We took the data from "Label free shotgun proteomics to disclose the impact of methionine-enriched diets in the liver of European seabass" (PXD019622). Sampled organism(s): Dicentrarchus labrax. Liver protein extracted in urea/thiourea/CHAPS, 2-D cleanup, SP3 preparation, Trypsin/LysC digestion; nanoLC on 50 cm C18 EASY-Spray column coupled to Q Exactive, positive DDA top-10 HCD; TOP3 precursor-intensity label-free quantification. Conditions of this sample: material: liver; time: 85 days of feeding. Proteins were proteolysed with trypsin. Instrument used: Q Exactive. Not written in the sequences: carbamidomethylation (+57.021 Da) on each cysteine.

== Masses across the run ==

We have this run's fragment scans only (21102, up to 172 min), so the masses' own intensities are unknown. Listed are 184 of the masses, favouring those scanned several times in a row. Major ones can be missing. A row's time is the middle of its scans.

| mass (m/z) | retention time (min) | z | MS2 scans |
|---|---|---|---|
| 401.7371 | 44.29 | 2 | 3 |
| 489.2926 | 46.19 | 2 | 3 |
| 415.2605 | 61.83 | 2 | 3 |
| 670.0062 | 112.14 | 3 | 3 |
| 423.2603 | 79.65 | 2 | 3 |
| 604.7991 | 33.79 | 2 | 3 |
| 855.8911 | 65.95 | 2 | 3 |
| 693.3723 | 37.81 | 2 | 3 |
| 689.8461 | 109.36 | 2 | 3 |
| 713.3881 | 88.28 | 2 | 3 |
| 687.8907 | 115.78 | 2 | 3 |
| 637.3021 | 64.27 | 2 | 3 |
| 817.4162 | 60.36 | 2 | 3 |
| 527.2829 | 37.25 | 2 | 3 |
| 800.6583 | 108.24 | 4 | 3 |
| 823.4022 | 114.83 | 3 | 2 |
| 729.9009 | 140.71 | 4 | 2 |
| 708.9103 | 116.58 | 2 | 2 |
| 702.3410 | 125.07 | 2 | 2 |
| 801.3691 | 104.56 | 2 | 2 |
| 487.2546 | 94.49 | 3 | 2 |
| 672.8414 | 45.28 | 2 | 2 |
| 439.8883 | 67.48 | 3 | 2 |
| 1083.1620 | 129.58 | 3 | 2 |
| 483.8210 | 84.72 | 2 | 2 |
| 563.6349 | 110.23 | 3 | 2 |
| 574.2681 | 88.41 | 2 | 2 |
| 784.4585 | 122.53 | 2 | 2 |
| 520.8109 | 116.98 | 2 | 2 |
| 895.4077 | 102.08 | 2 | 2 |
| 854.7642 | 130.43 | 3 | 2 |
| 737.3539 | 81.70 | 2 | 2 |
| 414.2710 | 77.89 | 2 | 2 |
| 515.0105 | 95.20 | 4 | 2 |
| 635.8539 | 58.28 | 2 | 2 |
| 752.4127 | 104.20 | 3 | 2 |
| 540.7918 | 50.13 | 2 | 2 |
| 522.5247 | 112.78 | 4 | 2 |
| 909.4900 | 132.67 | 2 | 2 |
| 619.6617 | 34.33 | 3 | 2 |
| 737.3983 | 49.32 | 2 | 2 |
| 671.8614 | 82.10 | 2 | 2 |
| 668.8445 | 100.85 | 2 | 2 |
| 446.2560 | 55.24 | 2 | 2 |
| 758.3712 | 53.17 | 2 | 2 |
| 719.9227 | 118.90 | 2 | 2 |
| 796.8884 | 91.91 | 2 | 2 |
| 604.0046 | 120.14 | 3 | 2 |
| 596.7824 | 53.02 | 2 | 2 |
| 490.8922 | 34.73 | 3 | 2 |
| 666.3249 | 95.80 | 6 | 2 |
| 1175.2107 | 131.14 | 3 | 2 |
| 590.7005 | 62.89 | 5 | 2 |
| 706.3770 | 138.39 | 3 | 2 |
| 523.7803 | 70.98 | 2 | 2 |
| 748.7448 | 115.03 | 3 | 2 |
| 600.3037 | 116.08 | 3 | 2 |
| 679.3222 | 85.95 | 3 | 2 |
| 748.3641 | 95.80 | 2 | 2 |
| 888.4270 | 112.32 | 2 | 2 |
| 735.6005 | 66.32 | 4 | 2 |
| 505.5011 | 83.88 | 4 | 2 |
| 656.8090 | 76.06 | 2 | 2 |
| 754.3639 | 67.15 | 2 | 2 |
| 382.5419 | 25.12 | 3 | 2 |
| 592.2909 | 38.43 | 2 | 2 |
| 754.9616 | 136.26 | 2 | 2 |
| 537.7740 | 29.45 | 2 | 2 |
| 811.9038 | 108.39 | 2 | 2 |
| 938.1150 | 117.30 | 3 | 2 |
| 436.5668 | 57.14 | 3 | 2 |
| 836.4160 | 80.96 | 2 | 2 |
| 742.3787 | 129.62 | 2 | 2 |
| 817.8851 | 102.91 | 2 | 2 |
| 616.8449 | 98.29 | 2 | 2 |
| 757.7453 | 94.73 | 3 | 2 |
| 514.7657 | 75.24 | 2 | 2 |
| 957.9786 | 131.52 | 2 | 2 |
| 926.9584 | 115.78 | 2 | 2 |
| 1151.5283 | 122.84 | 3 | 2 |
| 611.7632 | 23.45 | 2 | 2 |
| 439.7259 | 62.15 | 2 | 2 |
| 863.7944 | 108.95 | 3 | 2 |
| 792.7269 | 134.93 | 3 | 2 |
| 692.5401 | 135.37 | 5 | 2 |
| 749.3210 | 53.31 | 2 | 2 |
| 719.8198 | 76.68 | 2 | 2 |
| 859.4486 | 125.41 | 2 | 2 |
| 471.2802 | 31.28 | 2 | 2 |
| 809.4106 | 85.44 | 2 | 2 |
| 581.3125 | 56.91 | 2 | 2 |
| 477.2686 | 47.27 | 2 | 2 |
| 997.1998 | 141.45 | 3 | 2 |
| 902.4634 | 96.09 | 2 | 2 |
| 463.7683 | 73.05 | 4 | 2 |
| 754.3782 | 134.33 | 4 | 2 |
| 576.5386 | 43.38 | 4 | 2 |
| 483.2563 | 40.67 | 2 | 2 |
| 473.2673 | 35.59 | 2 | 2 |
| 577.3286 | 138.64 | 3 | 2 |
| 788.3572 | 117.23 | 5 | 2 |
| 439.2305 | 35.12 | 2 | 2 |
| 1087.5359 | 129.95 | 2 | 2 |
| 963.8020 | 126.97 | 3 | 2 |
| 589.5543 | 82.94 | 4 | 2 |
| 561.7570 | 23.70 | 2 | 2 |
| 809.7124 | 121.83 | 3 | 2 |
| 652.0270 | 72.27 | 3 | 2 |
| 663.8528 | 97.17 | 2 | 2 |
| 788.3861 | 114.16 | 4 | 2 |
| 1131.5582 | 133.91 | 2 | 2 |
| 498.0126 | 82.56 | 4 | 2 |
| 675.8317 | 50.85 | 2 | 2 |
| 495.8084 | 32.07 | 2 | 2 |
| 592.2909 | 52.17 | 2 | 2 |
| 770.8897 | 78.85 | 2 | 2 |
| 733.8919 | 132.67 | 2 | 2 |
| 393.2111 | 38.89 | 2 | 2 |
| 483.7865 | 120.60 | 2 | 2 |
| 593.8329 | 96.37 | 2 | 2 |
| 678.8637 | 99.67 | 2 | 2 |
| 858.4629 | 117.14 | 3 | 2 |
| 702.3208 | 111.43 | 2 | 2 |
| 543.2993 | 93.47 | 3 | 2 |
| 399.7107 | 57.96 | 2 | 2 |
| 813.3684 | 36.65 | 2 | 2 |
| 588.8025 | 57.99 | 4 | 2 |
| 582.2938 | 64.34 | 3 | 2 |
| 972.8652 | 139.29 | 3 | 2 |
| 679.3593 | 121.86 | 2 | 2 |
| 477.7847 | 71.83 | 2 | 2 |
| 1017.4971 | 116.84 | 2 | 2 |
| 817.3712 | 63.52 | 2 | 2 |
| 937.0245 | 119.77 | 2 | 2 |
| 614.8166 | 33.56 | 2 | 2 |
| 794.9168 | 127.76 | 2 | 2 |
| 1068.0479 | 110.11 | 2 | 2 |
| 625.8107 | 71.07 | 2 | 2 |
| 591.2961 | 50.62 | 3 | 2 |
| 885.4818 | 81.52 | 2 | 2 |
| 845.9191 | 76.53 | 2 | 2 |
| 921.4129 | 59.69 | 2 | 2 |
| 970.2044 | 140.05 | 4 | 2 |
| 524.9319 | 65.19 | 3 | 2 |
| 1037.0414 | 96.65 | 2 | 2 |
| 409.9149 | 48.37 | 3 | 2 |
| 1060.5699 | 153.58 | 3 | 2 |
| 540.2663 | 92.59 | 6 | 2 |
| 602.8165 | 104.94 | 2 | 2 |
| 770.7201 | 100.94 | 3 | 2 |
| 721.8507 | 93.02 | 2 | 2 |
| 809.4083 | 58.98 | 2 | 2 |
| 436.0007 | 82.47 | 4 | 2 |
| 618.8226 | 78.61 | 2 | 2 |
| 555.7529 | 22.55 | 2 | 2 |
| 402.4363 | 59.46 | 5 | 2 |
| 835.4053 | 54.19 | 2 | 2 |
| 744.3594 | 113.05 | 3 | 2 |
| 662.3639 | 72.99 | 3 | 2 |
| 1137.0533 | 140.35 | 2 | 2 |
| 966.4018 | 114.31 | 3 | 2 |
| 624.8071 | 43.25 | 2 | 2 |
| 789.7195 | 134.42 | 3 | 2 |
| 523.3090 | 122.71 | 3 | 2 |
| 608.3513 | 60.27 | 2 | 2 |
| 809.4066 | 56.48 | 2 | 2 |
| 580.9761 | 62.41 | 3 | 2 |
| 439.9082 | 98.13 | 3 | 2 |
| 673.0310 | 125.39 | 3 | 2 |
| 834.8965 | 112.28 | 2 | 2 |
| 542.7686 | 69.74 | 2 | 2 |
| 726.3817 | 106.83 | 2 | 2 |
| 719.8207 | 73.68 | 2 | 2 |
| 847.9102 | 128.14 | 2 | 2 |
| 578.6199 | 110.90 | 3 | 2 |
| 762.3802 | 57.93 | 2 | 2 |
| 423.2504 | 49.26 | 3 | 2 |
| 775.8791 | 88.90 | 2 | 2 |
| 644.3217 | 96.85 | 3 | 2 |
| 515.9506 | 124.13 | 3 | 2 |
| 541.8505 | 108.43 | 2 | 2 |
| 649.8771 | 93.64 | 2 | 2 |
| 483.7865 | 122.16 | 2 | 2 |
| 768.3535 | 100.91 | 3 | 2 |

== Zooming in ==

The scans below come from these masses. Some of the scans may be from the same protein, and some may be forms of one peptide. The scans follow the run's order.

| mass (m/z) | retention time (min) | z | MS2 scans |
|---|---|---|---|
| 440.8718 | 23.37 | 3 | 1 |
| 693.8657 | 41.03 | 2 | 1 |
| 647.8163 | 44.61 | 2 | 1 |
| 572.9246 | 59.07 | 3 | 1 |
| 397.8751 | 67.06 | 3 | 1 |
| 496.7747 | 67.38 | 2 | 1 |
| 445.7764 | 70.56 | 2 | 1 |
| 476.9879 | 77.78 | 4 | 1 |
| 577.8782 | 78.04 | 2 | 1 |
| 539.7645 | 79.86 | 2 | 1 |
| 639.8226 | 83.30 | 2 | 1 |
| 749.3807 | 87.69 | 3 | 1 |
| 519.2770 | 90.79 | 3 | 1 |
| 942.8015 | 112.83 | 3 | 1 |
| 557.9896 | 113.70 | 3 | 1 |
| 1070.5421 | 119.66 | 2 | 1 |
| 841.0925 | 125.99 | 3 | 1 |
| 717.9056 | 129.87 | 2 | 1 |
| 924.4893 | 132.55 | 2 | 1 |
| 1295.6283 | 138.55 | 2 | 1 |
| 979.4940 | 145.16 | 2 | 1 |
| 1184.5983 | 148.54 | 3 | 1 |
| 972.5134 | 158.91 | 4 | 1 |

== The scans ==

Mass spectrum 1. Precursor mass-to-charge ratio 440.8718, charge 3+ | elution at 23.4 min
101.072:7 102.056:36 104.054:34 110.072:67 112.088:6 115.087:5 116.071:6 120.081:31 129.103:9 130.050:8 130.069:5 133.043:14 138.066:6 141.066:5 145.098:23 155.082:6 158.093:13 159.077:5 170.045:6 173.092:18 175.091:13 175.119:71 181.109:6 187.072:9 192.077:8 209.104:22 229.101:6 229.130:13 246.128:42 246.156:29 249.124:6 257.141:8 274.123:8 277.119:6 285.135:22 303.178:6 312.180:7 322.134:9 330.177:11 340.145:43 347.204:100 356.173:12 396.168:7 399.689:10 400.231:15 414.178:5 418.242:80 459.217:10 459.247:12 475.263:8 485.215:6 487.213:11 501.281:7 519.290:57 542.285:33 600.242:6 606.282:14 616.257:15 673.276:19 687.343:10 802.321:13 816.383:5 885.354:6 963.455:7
Proposed peptides:
  MAHFEGETATAR [almost certain, 99%]
Protein: (S)-2-hydroxy-acid oxidase (hao1, A0A8C4EIC0)
Fragment ions: 102.056 (immonium E); 104.054 (immonium M); 110.072 (immonium H); 112.088 (immonium R-NH3); 120.081 (immonium F); 145.098 (int. TA-CO); 155.082 (int. TA-H2O); 158.093 (y1-NH3); 159.077 (int. EG-CO); 173.092 (int. TA); 175.091 (a2); 175.119 (y1); 181.109 (int. AH-CO); 187.072 (int. EG); 209.104 (int. AH); 229.130 (y2-NH3); 246.156 (y2); 249.124 (int. FE-CO); 257.141 (int. HF-CO); 277.119 (int. FE); 285.135 (int. HF); 322.134 (b3-H2O); 330.177 (y3-NH3); 340.145 (b3); 347.204 (y3); 356.173 (int. AHF); 396.168 (int. HFE-H2O); 400.231 (y4-H2O); 414.178 (int. HFE); 418.242 (y4); 459.217 (a4); 485.215 (int. AHFE); 487.213 (b4); 501.281 (y5-H2O); 519.290 (y5); 616.257 (b5); 673.276 (b6); 687.343 (y7-H2O); 802.321 (b7); 816.383 (y8-H2O); 885.354 (b8-H2O); 963.455 (y9-H2O)

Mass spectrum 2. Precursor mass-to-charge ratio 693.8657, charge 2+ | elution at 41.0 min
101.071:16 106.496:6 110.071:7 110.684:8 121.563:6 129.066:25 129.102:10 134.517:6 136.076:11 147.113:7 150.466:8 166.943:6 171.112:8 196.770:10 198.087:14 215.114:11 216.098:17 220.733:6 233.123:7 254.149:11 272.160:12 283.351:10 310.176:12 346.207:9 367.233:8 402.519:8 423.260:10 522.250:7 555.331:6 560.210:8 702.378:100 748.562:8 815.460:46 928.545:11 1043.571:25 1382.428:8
Proposed peptides: unknown

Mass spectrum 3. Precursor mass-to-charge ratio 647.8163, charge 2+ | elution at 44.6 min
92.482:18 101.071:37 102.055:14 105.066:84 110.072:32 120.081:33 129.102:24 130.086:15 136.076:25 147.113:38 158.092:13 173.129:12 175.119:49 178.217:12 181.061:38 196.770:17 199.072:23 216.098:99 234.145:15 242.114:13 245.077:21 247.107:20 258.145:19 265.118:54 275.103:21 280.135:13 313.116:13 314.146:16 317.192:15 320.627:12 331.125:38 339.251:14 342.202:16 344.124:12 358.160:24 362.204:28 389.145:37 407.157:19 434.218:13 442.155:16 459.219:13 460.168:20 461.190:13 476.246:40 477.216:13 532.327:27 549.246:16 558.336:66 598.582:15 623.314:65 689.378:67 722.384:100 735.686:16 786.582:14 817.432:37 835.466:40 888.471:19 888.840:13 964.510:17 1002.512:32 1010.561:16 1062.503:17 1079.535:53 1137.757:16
Proposed peptides:
  SQDEIVFNSQK [almost certain, 99%]
Protein: Collagen alpha-1(XII) chain (COL12A1, A0A8C4ID54)
Fragment ions: 101.071 (immonium Q); 102.055 (immonium E); 120.081 (immonium F); 129.102 (y1-H2O); 130.086 (y1-NH3); 147.113 (y1); 199.072 (b2-NH3); 216.098 (b2); 258.145 (y2-NH3); 313.116 (b3-H2O); 331.125 (b3); 342.202 (int. EIV); 358.160 (int. DEI); 362.204 (y3); 442.155 (b4-H2O); 459.219 (y4-NH3); 460.168 (b4); 476.246 (y4); 623.314 (y5); 722.384 (y6); 835.466 (y7); 964.510 (y8); 1062.503 (y9-NH3); 1079.535 (y9)

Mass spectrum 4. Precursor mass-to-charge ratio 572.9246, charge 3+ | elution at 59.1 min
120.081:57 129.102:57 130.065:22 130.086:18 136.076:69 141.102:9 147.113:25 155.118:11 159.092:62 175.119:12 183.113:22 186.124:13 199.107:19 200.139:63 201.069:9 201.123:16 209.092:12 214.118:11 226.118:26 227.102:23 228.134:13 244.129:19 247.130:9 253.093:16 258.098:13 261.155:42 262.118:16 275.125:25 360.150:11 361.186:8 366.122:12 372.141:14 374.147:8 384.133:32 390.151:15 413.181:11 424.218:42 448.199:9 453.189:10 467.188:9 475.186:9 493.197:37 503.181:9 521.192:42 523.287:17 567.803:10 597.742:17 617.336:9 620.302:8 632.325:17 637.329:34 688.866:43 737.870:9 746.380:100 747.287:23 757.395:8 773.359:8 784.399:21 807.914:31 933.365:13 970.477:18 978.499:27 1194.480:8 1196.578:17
Proposed peptides:
  MDHHPEWFNVYNK [almost certain, 99%]
Protein: Pterin-4-alpha-carbinolamine dehydratase (pcbd1, A0A8C4E9V4)
Fragment ions: 120.081 (immonium F); 129.102 (y1-H2O); 130.086 (y1-NH3); 136.076 (immonium Y); 147.113 (y1); 159.092 (immonium W); 186.124 (int. NV-CO); 199.107 (int. PE-CO); 209.092 (int. PE-H2O); 214.118 (int. NV); 227.102 (int. PE); 244.129 (y2-NH3); 247.130 (int. HH-CO); 253.093 (int. DH); 261.155 (y2); 262.118 (int. FN); 275.125 (int. HH); 361.186 (int. FNV); 366.122 (b3-H2O); 374.147 (b6^2+); 384.133 (b3); 390.151 (int. DHH); 413.181 (int. PEW); 424.218 (y3); 448.199 (int. WFN); 467.188 (b7^2+); 493.197 (a4); 503.181 (b4-H2O); 521.192 (b4); 523.287 (y4); 597.742 (b9^2+); 620.302 (y5-NH3); 637.329 (y5); 747.287 (b6); 773.359 (int. PEWFNV); 784.399 (y6); 933.365 (b7); 970.477 (y7); 1194.480 (b9); 1196.578 (y9)

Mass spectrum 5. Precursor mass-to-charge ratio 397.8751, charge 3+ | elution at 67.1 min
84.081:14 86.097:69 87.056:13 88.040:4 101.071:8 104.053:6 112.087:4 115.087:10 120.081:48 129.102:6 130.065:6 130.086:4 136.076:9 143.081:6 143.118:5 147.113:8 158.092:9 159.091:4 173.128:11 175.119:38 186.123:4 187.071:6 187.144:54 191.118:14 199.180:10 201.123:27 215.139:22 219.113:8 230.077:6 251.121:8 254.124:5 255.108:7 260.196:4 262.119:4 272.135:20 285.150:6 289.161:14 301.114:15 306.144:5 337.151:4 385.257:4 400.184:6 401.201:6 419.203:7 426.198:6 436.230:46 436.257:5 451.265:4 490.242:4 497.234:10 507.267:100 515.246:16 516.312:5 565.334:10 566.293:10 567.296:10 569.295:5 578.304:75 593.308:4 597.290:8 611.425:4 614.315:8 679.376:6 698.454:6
Proposed peptides:
  TLADNVAAFNR [almost certain, 99%]
Protein: (S)-2-hydroxy-acid oxidase (hao1, A0A8C4EIC0)
Fragment ions: 86.097 (immonium L/I); 87.056 (immonium N); 88.040 (immonium D); 112.087 (immonium R-NH3); 115.087 (int. AA-CO); 120.081 (immonium F); 143.081 (int. AA); 158.092 (y1-NH3); 175.119 (y1); 187.071 (int. AD); 187.144 (a2); 191.118 (int. AF-CO); 215.139 (b2); 219.113 (int. AF); 230.077 (int. DN); 262.119 (int. FN); 272.135 (y2-NH3); 289.161 (y2); 301.114 (int. ADN); 400.184 (int. ADNV); 401.201 (b4); 419.203 (y3-NH3); 436.230 (y3); 490.242 (y4-NH3); 497.234 (b5-H2O); 507.267 (y4); 515.246 (b5); 578.304 (y5); 597.290 (b6-NH3); 614.315 (b6)

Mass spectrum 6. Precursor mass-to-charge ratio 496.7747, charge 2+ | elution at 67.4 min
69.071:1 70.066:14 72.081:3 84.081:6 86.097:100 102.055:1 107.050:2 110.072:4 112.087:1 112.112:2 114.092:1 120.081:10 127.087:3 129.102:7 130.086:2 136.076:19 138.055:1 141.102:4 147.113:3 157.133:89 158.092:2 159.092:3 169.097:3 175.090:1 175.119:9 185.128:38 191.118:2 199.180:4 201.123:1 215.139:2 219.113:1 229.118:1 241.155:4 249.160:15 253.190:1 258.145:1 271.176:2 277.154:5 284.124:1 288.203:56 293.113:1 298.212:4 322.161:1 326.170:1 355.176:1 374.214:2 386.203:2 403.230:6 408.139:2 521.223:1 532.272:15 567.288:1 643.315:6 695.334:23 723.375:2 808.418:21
Proposed peptides:
  AILYEDLR [almost certain, 99%]
Protein: OCIA domain-containing protein 1 (LOC127354431, A0A8P4GFD8)
Fragment ions: 86.097 (immonium L/I); 102.055 (immonium E); 112.087 (immonium R-NH3); 136.076 (immonium Y); 157.133 (a2); 158.092 (y1-NH3); 175.119 (y1); 185.128 (b2); 201.123 (int. DL-CO); 229.118 (int. DL); 249.160 (int. LY-CO); 271.176 (y2-NH3); 277.154 (int. LY); 288.203 (y2); 293.113 (int. YE); 298.212 (b3); 386.203 (y3-NH3); 403.230 (y3); 408.139 (int. YED); 521.223 (int. LYED); 532.272 (y4); 695.334 (y5); 808.418 (y6)

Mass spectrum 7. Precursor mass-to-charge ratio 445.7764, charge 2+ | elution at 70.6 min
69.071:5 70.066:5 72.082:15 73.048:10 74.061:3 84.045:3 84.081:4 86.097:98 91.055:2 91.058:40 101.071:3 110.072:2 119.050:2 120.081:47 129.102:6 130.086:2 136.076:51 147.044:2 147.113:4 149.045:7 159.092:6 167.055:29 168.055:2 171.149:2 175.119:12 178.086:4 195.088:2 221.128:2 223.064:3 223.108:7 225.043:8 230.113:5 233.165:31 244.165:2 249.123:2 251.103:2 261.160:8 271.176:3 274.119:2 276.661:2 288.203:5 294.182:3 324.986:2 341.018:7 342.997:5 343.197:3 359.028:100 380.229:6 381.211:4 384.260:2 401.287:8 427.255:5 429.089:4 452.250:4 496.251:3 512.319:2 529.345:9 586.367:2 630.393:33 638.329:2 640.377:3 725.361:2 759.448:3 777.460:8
Proposed peptides:
  IFTQLIR [highly likely, 95%]
Protein: Tripartite motif-containing protein 16 (A0A8P4FZ62)
Fragment ions: 74.061 (immonium T); 84.045 (immonium Q-NH3); 86.097 (immonium L/I); 101.071 (immonium Q); 120.081 (immonium F); 175.119 (y1); 221.128 (int. FT-CO); 230.113 (int. TQ); 233.165 (a2); 249.123 (int. FT); 261.160 (b2); 271.176 (y2-NH3); 288.203 (y2); 343.197 (int. TQL); 380.229 (y6-H2O^2+); 384.260 (y3-NH3); 401.287 (y3); 512.319 (y4-NH3); 529.345 (y4); 630.393 (y5); 759.448 (y6-H2O); 777.460 (y6)
Likely also present: YSWASFK, 2+, precursor 444.72. Ions: 147.113 (y1); 251.103 (b2); 294.182 (y2); 381.211 (y3); 452.250 (y4); 638.329 (y5); 725.361 (y6)

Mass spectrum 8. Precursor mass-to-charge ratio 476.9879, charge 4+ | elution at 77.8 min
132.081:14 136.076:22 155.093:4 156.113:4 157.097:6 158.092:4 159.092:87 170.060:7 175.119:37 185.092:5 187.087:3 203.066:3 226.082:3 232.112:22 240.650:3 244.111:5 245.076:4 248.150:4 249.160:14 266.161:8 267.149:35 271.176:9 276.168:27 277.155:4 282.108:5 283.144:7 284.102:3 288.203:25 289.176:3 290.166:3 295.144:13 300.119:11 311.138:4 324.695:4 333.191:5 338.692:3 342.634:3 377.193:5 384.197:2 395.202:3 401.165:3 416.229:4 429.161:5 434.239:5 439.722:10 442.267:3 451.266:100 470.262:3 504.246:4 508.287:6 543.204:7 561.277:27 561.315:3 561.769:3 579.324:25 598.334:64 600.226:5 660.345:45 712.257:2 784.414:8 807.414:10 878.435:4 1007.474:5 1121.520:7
Proposed peptides:
  HKELAPSDENWFYIR [almost certain, 99%]
Protein: Small ribosomal subunit protein eS19 (A0A8P4JYT0)
Fragment ions: 136.076 (immonium Y); 157.097 (int. PS-CO); 158.092 (y1-NH3); 159.092 (immonium W); 175.119 (y1); 185.092 (int. PS); 203.066 (int. SD); 245.076 (int. DE); 248.150 (b2-H2O); 249.160 (int. YI-CO); 266.161 (b2); 271.176 (y2-NH3); 277.155 (int. YI); 282.108 (int. PSD-H2O); 283.144 (int. FY-CO); 288.203 (y2); 290.166 (b5^2+); 300.119 (int. PSD); 311.138 (int. FY); 338.692 (b6^2+); 377.193 (b3-H2O); 384.197 (y5-NH3^2+); 395.202 (b3); 429.161 (int. PSDE); 434.239 (y3-NH3); 439.722 (b8^2+); 442.267 (int. KELA); 451.266 (y3); 504.246 (b9^2+); 508.287 (b4); 543.204 (int. PSDEN); 561.315 (b5-H2O); 579.324 (b5); 598.334 (y4); 784.414 (y5); 878.435 (b8); 1007.474 (b9); 1121.520 (b10)

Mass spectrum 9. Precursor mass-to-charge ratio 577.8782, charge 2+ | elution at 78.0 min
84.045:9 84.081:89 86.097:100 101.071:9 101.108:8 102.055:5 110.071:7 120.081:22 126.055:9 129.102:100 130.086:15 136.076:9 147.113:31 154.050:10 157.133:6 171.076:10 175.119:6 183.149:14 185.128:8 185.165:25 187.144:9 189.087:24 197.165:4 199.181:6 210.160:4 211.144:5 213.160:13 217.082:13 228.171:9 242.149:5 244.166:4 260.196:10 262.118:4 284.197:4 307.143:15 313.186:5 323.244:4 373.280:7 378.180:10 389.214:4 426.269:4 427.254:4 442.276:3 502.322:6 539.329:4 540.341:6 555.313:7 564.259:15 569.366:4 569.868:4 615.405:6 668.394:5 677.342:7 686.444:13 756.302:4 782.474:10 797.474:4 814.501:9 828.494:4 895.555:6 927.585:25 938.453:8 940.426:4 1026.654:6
Proposed peptides:
  KVLQALELLK [almost certain, 99%]
Protein: Small ribosomal subunit protein eS19 (A0A8P4JYT0)
Fragment ions: 84.045 (immonium E-H2O); 84.081 (immonium K-NH3); 86.097 (immonium L/I); 101.071 (immonium Q); 101.108 (a1); 102.055 (immonium E); 129.102 (y1-H2O); 130.086 (y1-NH3); 147.113 (y1); 210.160 (b2-H2O); 211.144 (b2-NH3); 228.171 (b2); 260.196 (y2); 313.186 (int. LQA); 323.244 (b3-H2O); 373.280 (y3); 426.269 (int. LQAL); 427.254 (int. ALEL); 502.322 (y4); 569.366 (parent-NH3^2+); 569.868 (parent-NH3^2+ 13C); 615.405 (y5); 686.444 (y6); 782.474 (b7); 797.474 (y7-NH3); 814.501 (y7); 895.555 (b8); 927.585 (y8); 1026.654 (y9)
Likely also present: SEGGFIWACK, 2+, precursor 577.77. Ions: 217.082 (b2); 307.143 (y2); 378.180 (y3); 564.259 (y4); 677.342 (y5); 938.453 (y8)

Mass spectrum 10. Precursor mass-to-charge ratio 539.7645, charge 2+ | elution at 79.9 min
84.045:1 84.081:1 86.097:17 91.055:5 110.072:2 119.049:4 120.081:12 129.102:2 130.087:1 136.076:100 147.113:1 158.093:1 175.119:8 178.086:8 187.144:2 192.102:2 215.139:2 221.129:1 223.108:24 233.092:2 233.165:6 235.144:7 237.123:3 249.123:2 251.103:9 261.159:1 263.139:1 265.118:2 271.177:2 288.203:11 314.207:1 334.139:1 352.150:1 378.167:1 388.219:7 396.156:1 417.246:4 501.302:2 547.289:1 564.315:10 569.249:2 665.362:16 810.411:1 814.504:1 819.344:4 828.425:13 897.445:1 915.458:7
Proposed peptides:
  YSYTFELR [almost certain, 99%]
Protein: Carboxypeptidase B1 (tissue) (A0A8C4EG06)
Fragment ions: 84.045 (immonium E-H2O); 86.097 (immonium L/I); 120.081 (immonium F); 136.076 (immonium Y); 158.093 (y1-NH3); 175.119 (y1); 221.129 (int. TF-CO); 223.108 (a2); 233.092 (b2-H2O); 237.123 (int. YT-CO); 249.123 (int. TF); 251.103 (b2); 265.118 (int. YT); 271.177 (y2-NH3); 288.203 (y2); 334.139 (int. SYT-H2O); 352.150 (int. SYT); 378.167 (int. TFE); 396.156 (b3-H2O); 417.246 (y3); 547.289 (y4-NH3); 564.315 (y4); 665.362 (y5); 810.411 (y6-H2O); 828.425 (y6); 897.445 (y7-H2O); 915.458 (y7)

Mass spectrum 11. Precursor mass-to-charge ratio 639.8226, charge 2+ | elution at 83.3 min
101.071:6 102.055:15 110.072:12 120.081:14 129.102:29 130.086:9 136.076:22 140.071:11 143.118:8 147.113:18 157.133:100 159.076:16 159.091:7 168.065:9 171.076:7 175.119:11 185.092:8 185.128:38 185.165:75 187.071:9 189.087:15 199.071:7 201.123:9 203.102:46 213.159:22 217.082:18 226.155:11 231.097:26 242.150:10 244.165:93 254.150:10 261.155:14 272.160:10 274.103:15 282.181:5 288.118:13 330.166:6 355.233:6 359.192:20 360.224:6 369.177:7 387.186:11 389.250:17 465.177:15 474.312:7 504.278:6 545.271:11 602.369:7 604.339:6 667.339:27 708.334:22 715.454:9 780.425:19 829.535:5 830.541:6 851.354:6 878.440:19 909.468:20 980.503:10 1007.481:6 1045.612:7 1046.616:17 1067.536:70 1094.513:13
Proposed peptides:
  ALSEGIYWDPK [almost certain, 99%]
Protein: Carotenoid-cleaving dioxygenase, mitochondrial (A0A8C4GE29)
Fragment ions: 102.055 (immonium E); 129.102 (y1-H2O); 130.086 (y1-NH3); 136.076 (immonium Y); 147.113 (y1); 157.133 (a2); 159.091 (immonium W); 185.128 (b2); 226.155 (y2-H2O); 244.165 (y2); 254.150 (b3-H2O); 272.160 (b3); 274.103 (int. SEG); 330.166 (int. LSE); 359.192 (y3); 387.186 (int. LSEG); 465.177 (int. YWD); 545.271 (y4); 708.334 (y5); 878.440 (y7); 1007.481 (y8); 1094.513 (y9)
Likely also present: VISAEIYDTIR, 2+, precursor 640.35. Ions: 175.119 (y1); 213.159 (b2); 389.250 (y3); 504.278 (y4); 667.339 (y5); 780.425 (y6); 909.468 (y7); 980.503 (y8); 1067.536 (y9)

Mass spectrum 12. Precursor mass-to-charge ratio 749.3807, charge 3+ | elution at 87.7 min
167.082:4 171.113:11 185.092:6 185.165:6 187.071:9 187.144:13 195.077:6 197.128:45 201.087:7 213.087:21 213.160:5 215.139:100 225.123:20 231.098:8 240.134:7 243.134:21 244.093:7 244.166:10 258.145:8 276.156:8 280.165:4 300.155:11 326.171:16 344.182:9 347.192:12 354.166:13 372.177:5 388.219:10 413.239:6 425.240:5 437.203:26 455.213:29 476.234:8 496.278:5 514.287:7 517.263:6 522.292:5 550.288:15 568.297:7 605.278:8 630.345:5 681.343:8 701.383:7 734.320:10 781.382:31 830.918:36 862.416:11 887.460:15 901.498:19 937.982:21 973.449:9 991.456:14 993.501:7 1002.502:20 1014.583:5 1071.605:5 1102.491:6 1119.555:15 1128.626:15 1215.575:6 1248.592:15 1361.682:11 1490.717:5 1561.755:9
Proposed peptides:
  EIETLVAEIEKEKEEEAEK [almost certain, 99%]
Protein: Proteasome subunit alpha type (psma8, A0A8P4KKV2)
Fragment ions: 171.113 (int. VA); 185.165 (int. LV-CO); 201.087 (int. AE); 213.087 (int. ET-H2O); 213.160 (int. LV); 215.139 (a2); 225.123 (b2-H2O); 231.098 (int. ET); 243.134 (b2); 258.145 (y2-H2O); 276.156 (y2); 300.155 (int. VAE); 344.182 (a3); 347.192 (y3); 354.166 (b3-H2O); 372.177 (b3); 413.239 (int. LVAE); 455.213 (b4-H2O); 476.234 (y4); 568.297 (b5-H2O); 605.278 (y5); 681.343 (y11^2+); 734.320 (y6); 781.382 (y13^2+); 830.918 (y14^2+); 862.416 (y7); 887.460 (y15^2+); 937.982 (y16^2+); 973.449 (y8-H2O); 991.456 (y8); 993.501 (y17-H2O^2+); 1002.502 (y17^2+); 1119.555 (y9); 1248.592 (y10); 1361.682 (y11); 1490.717 (y12); 1561.755 (y13)

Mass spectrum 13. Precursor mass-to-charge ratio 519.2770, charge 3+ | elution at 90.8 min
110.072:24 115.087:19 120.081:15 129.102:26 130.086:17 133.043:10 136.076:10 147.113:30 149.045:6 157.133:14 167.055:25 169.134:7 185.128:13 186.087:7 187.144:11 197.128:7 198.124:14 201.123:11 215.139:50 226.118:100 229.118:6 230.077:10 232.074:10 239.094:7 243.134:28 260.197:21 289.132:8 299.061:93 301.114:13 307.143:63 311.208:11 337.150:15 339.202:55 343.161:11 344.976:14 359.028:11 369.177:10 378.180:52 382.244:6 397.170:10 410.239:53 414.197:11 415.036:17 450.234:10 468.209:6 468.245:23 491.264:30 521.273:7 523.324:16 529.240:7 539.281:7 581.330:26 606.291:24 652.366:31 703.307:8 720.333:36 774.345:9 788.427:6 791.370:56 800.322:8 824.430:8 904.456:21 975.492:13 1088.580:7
Proposed peptides:
  LEPQIAIANDLACK [almost certain, 99%]
Protein: Perilipin (plin2, A0A8C4I1R3)
Fragment ions: 129.102 (y1-H2O); 130.086 (y1-NH3); 133.043 (immonium C(cam)); 147.113 (y1); 157.133 (int. IA-CO); 185.128 (int. IA); 186.087 (int. AN); 198.124 (int. PQ-CO); 201.123 (int. DL-CO); 215.139 (a2); 226.118 (int. PQ); 229.118 (int. DL); 230.077 (int. ND); 232.074 (int. AC); 243.134 (b2); 289.132 (y2-H2O); 301.114 (int. AND); 307.143 (y2); 339.202 (int. PQI); 343.161 (int. NDL); 378.180 (y3); 410.239 (int. PQIA); 414.197 (int. IAND); 450.234 (b4-H2O); 468.245 (b4); 491.264 (y4); 523.324 (int. PQIAI); 581.330 (b5); 606.291 (y5); 652.366 (b6); 703.307 (y6-NH3); 720.333 (y6); 774.345 (y7-NH3); 791.370 (y7); 904.456 (y8); 975.492 (y9); 1088.580 (y10)

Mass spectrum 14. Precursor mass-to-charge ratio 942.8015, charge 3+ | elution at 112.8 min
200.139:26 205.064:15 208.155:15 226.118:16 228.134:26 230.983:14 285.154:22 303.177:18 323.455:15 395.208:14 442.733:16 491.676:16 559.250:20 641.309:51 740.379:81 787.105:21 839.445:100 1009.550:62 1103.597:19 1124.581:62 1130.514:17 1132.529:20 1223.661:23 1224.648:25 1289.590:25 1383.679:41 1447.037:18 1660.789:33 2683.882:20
Proposed peptides:
  GVLNGQDAIQAVNYCVDGIVVSNHGAR [highly likely, 90%]
Protein: (S)-2-hydroxy-acid oxidase (hao1, A0A8C4EIC0)
Fragment ions: 200.139 (int. LN-CO); 228.134 (int. LN); 285.154 (int. LNG); 303.177 (y3); 641.309 (y6); 740.379 (y7); 839.445 (y8); 1009.550 (y10); 1124.581 (y11); 1383.679 (y13); 1660.789 (y15)

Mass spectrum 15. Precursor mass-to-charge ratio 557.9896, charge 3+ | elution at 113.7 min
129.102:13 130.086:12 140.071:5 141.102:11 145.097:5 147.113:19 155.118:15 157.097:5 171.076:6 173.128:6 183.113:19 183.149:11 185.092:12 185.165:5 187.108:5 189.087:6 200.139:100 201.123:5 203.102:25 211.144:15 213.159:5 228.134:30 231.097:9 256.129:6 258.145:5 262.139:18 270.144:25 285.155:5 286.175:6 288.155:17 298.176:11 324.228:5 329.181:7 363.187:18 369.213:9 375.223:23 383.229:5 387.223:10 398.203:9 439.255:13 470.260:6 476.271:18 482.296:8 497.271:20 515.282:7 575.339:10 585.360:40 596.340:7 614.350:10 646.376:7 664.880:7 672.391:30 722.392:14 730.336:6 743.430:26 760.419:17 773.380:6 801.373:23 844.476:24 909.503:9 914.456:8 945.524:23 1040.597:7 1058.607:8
Proposed peptides:
  NITSVVLTTASPIIDK [almost certain, 99%]
Protein: Perilipin (plin2, A0A8C4I1R3)
Fragment ions: 129.102 (y1-H2O); 130.086 (y1-NH3); 147.113 (y1); 157.097 (int. SP-CO); 171.076 (int. TS-H2O); 183.149 (int. PI-CO); 185.092 (int. SP); 185.165 (int. VL-CO); 187.108 (int. SV); 189.087 (int. TS); 200.139 (a2); 203.102 (int. TT); 211.144 (int. PI); 213.159 (int. VL); 228.134 (b2); 256.129 (int. ASP); 262.139 (y2); 270.144 (int. TSV-H2O); 286.175 (int. SVV); 288.155 (int. TSV); 298.176 (int. SPI); 324.228 (int. PII); 329.181 (b3); 369.213 (int. ASPI); 375.223 (y3); 387.223 (int. TSVV); 398.203 (b4-H2O); 439.255 (int. PIID); 497.271 (b5-H2O); 515.282 (b5); 585.360 (y5); 596.340 (b6-H2O); 614.350 (b6); 672.391 (y6); 743.430 (y7); 844.476 (y8); 945.524 (y9); 1040.597 (y10-H2O); 1058.607 (y10)

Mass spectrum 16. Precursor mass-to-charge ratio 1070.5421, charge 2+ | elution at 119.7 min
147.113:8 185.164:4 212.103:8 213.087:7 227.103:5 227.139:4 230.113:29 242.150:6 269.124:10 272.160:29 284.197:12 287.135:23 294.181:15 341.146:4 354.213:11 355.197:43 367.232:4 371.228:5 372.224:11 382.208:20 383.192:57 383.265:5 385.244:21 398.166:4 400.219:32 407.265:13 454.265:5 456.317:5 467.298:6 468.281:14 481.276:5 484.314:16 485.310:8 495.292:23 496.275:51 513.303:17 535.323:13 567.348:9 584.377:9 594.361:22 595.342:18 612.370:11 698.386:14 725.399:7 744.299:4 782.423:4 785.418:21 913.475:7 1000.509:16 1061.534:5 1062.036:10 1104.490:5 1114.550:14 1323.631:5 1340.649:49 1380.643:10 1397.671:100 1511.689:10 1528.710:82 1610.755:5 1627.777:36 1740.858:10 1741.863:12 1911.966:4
Proposed peptides:
  QTGLLVMGPENSQSYQLFK [almost certain, 99%]
Protein: Peroxisomal sarcosine oxidase (pipox, A0A8C4E2U3)
Fragment ions: 147.113 (y1); 212.103 (b2-H2O); 213.087 (b2-NH3); 227.103 (int. PE); 230.113 (b2); 242.150 (int. QL); 269.124 (b3-H2O); 272.160 (int. TGL); 284.197 (int. GLL); 287.135 (b3); 294.181 (y2); 341.146 (int. PEN); 372.224 (a4); 382.208 (b4-H2O); 383.192 (b4-NH3); 383.265 (int. GLLV); 385.244 (int. TGLL); 398.166 (int. GPEN); 400.219 (b4); 407.265 (y3); 485.310 (a5); 495.292 (b5-H2O); 496.275 (b5-NH3); 513.303 (b5); 535.323 (y4); 584.377 (a6); 594.361 (b6-H2O); 595.342 (b6-NH3); 612.370 (b6); 698.386 (y5); 725.399 (b7-H2O); 782.423 (b8-H2O); 785.418 (y6); 913.475 (y7); 1000.509 (y8); 1061.534 (parent-H2O^2+); 1062.036 (parent-NH3^2+); 1114.550 (y9); 1323.631 (y11-NH3); 1340.649 (y11); 1380.643 (y12-NH3); 1397.671 (y12); 1511.689 (y13-NH3); 1528.710 (y13); 1610.755 (y14-NH3); 1627.777 (y14); 1740.858 (y15); 1741.863 (y15 13C)

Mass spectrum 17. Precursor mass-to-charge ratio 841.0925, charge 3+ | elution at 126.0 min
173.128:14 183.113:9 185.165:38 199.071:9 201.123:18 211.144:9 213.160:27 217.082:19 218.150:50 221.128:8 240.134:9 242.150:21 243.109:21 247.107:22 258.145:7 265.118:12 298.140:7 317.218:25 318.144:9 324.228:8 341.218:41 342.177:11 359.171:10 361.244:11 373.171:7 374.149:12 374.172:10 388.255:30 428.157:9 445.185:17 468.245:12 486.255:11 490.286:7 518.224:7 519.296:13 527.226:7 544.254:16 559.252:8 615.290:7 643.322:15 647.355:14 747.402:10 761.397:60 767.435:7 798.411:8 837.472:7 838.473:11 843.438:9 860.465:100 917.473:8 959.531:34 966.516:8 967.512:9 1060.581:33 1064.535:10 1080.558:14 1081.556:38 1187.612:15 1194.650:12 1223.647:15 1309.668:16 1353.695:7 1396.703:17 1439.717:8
Proposed peptides:
  VLQFTGTSTFSEYTVVNQMAVAK [almost certain, 99%]
Protein: Enoyl reductase (ER) domain-containing protein (A0A8P4G658)
Fragment ions: 185.165 (a2); 199.071 (int. SE-H2O); 201.123 (y2-NH3); 213.160 (b2); 217.082 (int. SE); 218.150 (y2); 242.150 (int. LQ); 243.109 (int. NQ); 247.107 (int. YT-H2O); 265.118 (int. YT); 317.218 (y3); 341.218 (b3); 342.177 (int. VNQ); 374.149 (int. NQM); 388.255 (y4); 445.185 (int. NQMA); 519.296 (y5); 647.355 (y6); 747.402 (b7); 761.397 (y7); 843.438 (y8-NH3); 860.465 (y8); 917.473 (b9-H2O); 959.531 (y9); 1060.581 (y10); 1064.535 (b10-H2O); 1223.647 (y11); 1439.717 (y13)
Likely also present: LGLSDINEAYIETLK, 2+, precursor 839.95. Ions: 361.244 (y3); 486.255 (b5); 490.286 (y4); 837.472 (y7); 966.516 (y8); 1080.558 (y9)

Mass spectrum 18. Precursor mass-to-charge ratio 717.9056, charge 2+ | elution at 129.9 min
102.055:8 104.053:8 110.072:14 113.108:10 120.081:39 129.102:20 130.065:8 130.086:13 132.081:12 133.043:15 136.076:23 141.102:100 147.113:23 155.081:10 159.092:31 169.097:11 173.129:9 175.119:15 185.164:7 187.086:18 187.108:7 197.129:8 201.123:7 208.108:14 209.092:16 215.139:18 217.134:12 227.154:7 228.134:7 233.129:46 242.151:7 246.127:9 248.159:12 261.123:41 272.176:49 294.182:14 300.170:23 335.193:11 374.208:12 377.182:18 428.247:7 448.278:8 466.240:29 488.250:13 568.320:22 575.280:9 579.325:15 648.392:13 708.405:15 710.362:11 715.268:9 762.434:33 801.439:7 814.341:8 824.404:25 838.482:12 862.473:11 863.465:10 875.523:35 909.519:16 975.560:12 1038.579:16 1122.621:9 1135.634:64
Proposed peptides:
  IWPYINSLLSTK [almost certain, 99%]
Protein: GTP:AMP phosphotransferase AK3, mitochondrial (AK3, A0A8C4IMU6)
Fragment ions: 129.102 (y1-H2O); 130.086 (y1-NH3); 136.076 (immonium Y); 147.113 (y1); 159.092 (immonium W); 248.159 (y2); 272.176 (a2); 300.170 (b2); 335.193 (y3); 374.208 (int. PYI); 428.247 (int. INSL); 448.278 (y4); 488.250 (int. PYIN); 568.320 (y10^2+); 575.280 (int. PYINS); 648.392 (y6); 762.434 (y7); 875.523 (y8); 1038.579 (y9); 1135.634 (y10)

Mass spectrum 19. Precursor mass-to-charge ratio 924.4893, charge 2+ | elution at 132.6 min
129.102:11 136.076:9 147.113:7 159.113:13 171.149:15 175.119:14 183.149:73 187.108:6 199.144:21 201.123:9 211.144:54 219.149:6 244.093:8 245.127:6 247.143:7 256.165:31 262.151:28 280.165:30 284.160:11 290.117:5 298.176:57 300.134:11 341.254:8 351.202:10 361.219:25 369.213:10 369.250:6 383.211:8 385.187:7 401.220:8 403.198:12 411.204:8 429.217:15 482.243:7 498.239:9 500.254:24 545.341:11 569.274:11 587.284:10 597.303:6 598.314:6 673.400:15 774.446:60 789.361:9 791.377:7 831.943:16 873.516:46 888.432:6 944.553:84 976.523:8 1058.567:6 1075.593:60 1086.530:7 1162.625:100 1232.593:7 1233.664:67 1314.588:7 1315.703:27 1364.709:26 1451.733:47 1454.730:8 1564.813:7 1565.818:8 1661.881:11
Proposed peptides:
  SVPLSMASMAVTQALVSR [almost certain, 99%]
Protein: OCIA domain-containing protein 1 (LOC127354431, A0A8P4GFD8)
Fragment ions: 159.113 (a2); 175.119 (y1); 183.149 (int. PL-CO); 187.108 (b2); 201.123 (int. LS); 211.144 (int. PL); 245.127 (y2-NH3); 256.165 (a3); 262.151 (y2); 280.165 (int. PLS-H2O); 284.160 (b3); 290.117 (int. SMA); 298.176 (int. PLS); 361.219 (y3); 403.198 (int. LSMA); 429.217 (int. PLSM); 500.254 (int. PLSMA); 545.341 (y5); 587.284 (int. PLSMAS); 597.303 (b6-H2O); 673.400 (y6); 774.446 (y7); 873.516 (y8); 944.553 (y9); 1058.567 (y10-NH3); 1075.593 (y10); 1162.625 (y11); 1233.664 (y12); 1364.709 (y13); 1451.733 (y14); 1564.813 (y15); 1565.818 (y15 13C); 1661.881 (y16)

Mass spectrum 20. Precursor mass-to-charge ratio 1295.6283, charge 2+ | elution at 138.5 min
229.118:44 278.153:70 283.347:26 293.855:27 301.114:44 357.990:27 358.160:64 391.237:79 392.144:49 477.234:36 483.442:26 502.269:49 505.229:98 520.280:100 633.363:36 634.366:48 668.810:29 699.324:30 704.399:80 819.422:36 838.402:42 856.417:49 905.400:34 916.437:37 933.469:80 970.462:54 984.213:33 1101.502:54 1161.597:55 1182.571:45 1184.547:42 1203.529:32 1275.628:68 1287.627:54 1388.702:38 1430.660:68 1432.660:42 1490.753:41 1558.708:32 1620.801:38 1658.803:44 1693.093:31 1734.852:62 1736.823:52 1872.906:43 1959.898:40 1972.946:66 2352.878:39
Proposed peptides:
  LDEFITHNMTLDQVNDAIELMK [almost certain, 99%]
Protein: Enoyl reductase (ER) domain-containing protein (A0A8P4G658)
Fragment ions: 229.118 (b2); 278.153 (y2); 301.114 (int. NDA); 358.160 (b3); 391.237 (y3); 392.144 (int. DEF); 477.234 (a4); 502.269 (y4-H2O); 505.229 (b4); 520.280 (y4); 633.363 (y5); 704.399 (y6); 819.422 (y7); 838.402 (b7-H2O); 856.417 (b7); 916.437 (y8-NH3); 933.469 (y8); 970.462 (b8); 1101.502 (b9); 1184.547 (b10-H2O); 1275.628 (y11); 1388.702 (y12); 1430.660 (b12); 1558.708 (b13); 1620.801 (y14); 1734.852 (y15); 1972.946 (y17)

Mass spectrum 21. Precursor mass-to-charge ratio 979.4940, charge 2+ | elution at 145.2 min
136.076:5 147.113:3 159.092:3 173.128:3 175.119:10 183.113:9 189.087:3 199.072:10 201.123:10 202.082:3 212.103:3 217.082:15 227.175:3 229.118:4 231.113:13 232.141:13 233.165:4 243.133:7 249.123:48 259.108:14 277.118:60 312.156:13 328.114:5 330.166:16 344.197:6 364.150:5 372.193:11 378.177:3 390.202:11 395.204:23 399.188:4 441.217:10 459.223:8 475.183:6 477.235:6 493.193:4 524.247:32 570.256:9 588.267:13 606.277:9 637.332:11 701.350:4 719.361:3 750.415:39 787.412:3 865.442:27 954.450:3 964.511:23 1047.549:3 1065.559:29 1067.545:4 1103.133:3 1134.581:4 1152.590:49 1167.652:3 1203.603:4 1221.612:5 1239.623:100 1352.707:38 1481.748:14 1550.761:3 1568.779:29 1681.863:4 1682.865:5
Proposed peptides:
  EFISELSSTVDLIEYGR [almost certain, 99%]
Protein: Perilipin (plin2, A0A8C4I1R3)
Fragment ions: 136.076 (immonium Y); 173.128 (int. IS-CO); 175.119 (y1); 183.113 (int. IS-H2O); 189.087 (int. ST); 199.072 (int. SE-H2O); 201.123 (int. IS); 217.082 (int. SE); 227.175 (int. LI); 229.118 (int. DL); 232.141 (y2); 243.133 (int. EL); 249.123 (a2); 259.108 (b2-H2O); 277.118 (b2); 312.156 (int. ISE-H2O); 330.166 (int. ISE); 372.193 (b3-H2O); 378.177 (y3-NH3); 390.202 (b3); 395.204 (y3); 459.223 (b4-H2O); 477.235 (b4); 524.247 (y4); 588.267 (b5-H2O); 606.277 (b5); 637.332 (y5); 701.350 (b6-H2O); 719.361 (b6); 750.415 (y6); 865.442 (y7); 964.511 (y8); 1047.549 (y9-H2O); 1065.559 (y9); 1134.581 (y10-H2O); 1152.590 (y10); 1221.612 (y11-H2O); 1239.623 (y11); 1352.707 (y12); 1481.748 (y13); 1550.761 (y14-H2O); 1568.779 (y14); 1681.863 (y15); 1682.865 (y15 13C)

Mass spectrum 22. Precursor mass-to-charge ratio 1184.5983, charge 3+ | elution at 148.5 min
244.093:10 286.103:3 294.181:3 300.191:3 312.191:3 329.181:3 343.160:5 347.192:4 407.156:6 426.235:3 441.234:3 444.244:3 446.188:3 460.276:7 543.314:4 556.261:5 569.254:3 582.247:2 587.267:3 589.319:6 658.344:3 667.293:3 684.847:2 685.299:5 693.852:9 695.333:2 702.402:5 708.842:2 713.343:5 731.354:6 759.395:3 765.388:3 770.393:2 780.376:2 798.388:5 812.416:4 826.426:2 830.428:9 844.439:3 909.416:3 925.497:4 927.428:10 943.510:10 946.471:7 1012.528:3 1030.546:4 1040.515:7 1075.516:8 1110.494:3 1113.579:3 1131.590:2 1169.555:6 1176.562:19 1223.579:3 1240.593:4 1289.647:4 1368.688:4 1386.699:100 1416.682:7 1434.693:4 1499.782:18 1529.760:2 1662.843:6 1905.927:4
Proposed peptides:
  LVSSGVDTALSTSESLVDQYLPLTEDELELEAK [almost certain, 99%]
Protein: Perilipin (plin2, A0A8C4I1R3)
Fragment ions: 244.093 (int. DQ); 294.181 (int. PLT-H2O); 300.191 (b3); 312.191 (int. PLT); 329.181 (y3-H2O); 343.160 (int. VDQ); 347.192 (y3); 407.156 (int. DQY); 426.235 (b5-H2O); 441.234 (int. PLTE); 444.244 (b5); 460.276 (y4); 543.314 (b6); 556.261 (int. PLTED); 589.319 (y5); 658.344 (b7); 684.847 (y12-H2O^2+); 685.299 (int. PLTEDE); 693.852 (y12^2+); 702.402 (y6); 759.395 (b8); 812.416 (b9-H2O); 830.428 (b9); 925.497 (b10-H2O); 943.510 (b10); 946.471 (y8); 1012.528 (b11-H2O); 1030.546 (b11); 1075.516 (y9); 1113.579 (b12-H2O); 1131.590 (b12); 1176.562 (y10); 1289.647 (y11); 1368.688 (y12-H2O); 1386.699 (y12); 1416.682 (b15-H2O); 1434.693 (b15); 1499.782 (y13); 1529.760 (b16-H2O); 1662.843 (y14); 1905.927 (y16)

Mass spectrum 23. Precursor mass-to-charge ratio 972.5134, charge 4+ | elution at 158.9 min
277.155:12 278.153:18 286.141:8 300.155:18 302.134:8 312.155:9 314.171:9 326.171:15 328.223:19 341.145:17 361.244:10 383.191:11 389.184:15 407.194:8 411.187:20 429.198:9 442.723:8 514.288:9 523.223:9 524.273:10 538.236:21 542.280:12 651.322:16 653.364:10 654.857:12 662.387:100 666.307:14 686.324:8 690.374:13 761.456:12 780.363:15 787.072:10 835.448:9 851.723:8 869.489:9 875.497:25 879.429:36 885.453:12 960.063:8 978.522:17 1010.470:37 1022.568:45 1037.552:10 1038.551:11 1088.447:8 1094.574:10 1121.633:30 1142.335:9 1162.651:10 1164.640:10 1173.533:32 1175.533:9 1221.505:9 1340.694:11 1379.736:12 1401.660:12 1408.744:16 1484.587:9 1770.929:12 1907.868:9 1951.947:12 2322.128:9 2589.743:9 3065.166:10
Proposed peptides:
  ELADLLTEAVVDAVLAIAKPNEPIDLYMVEIMEMK [highly likely, 90%]
Protein: T-complex protein 1 subunit zeta (cct6a, A0A8C4IQT0)
Fragment ions: 278.153 (y2); 286.141 (int. VDA); 300.155 (int. LAD); 302.134 (int. TEA); 314.171 (b3); 326.171 (int. PID); 328.223 (int. LLT); 341.145 (int. PNE); 389.184 (y3-H2O); 407.194 (y3); 411.187 (b4-H2O); 429.198 (b4); 514.288 (a5); 523.223 (int. DLYM); 524.273 (b5-H2O); 538.236 (y4); 542.280 (b5); 651.322 (y5); 666.307 (int. PNEPID); 780.363 (y6); 879.429 (y7); 885.453 (b8); 1010.470 (y8); 1037.552 (b10-H2O); 1038.551 (b10-H2O 13C); 1173.533 (y9); 1340.694 (b13)

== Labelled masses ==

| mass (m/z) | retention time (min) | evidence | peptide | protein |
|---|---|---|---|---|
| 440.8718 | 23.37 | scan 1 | MAHFEGETATAR | hao1 |
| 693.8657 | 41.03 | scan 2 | unassigned | - |
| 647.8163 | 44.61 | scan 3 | SQDEIVFNSQK | COL12A1 |
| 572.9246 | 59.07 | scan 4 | MDHHPEWFNVYNK | pcbd1 |
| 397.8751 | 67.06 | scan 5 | TLADNVAAFNR | hao1 |
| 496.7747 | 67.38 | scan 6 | AILYEDLR | OCIA domain-containing protein 1 (A0A8P4GFD8) |
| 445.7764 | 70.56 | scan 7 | IFTQLIR | Tripartite motif-containing protein 16 (A0A8P4FZ62) |
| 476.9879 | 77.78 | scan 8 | HKELAPSDENWFYIR | Small ribosomal subunit protein eS19 (A0A8P4JYT0) |
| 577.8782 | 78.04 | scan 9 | KVLQALELLK | Small ribosomal subunit protein eS19 (A0A8P4JYT0) |
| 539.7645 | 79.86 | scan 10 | YSYTFELR | Carboxypeptidase B1 (tissue) (A0A8C4EG06) |
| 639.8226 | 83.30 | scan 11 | ALSEGIYWDPK | Carotenoid-cleaving dioxygenase, mitochondrial (A0A8C4GE29) |
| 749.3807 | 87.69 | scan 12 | EIETLVAEIEKEKEEEAEK | psma8 |
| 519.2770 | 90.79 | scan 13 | LEPQIAIANDLACK | plin2 |
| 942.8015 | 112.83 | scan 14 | GVLNGQDAIQAVNYCVDGIVVSNHGAR | hao1 |
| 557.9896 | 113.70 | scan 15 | NITSVVLTTASPIIDK | plin2 |
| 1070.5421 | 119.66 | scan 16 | QTGLLVMGPENSQSYQLFK | pipox |
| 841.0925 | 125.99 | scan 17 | VLQFTGTSTFSEYTVVNQMAVAK | Enoyl reductase (ER) domain-containing protein (A0A8P4G658) |
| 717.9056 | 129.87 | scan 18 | IWPYINSLLSTK | AK3 |
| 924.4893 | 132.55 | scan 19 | SVPLSMASMAVTQALVSR | OCIA domain-containing protein 1 (A0A8P4GFD8) |
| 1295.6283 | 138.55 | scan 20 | LDEFITHNMTLDQVNDAIELMK | Enoyl reductase (ER) domain-containing protein (A0A8P4G658) |
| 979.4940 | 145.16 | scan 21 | EFISELSSTVDLIEYGR | plin2 |
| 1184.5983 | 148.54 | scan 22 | LVSSGVDTALSTSESLVDQYLPLTEDELELEAK | plin2 |
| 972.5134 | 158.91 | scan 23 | ELADLLTEAVVDAVLAIAKPNEPIDLYMVEIMEMK | cct6a |

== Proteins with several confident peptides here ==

- Scans 1, 5 and 14: 3 peptides of (S)-2-hydroxy-acid oxidase (hao1, A0A8C4EIC0). These scans cover residues 36-46, 85-96 and 240-266 of its 372 residues.
- Scans 6 and 19: 2 peptides of OCIA domain-containing protein 1 (LOC127354431, A0A8P4GFD8). These scans cover residues 47-64 and 189-196 of its 240 residues.
- Scans 8 and 9: 2 peptides of Small ribosomal subunit protein eS19 (A0A8P4JYT0). These scans cover residues 108-122 and 168-177 of its 212 residues.
- Scans 13, 15, 21 and 22: 4 peptides of Perilipin (plin2, A0A8C4I1R3). These scans cover residues 56-85, 171-203 and 247-263 of its 449 residues.
- Scans 17 and 20: 2 peptides of Enoyl reductase (ER) domain-containing protein (A0A8P4G658). These scans cover residues 171-193 and 375-396 of its 410 residues.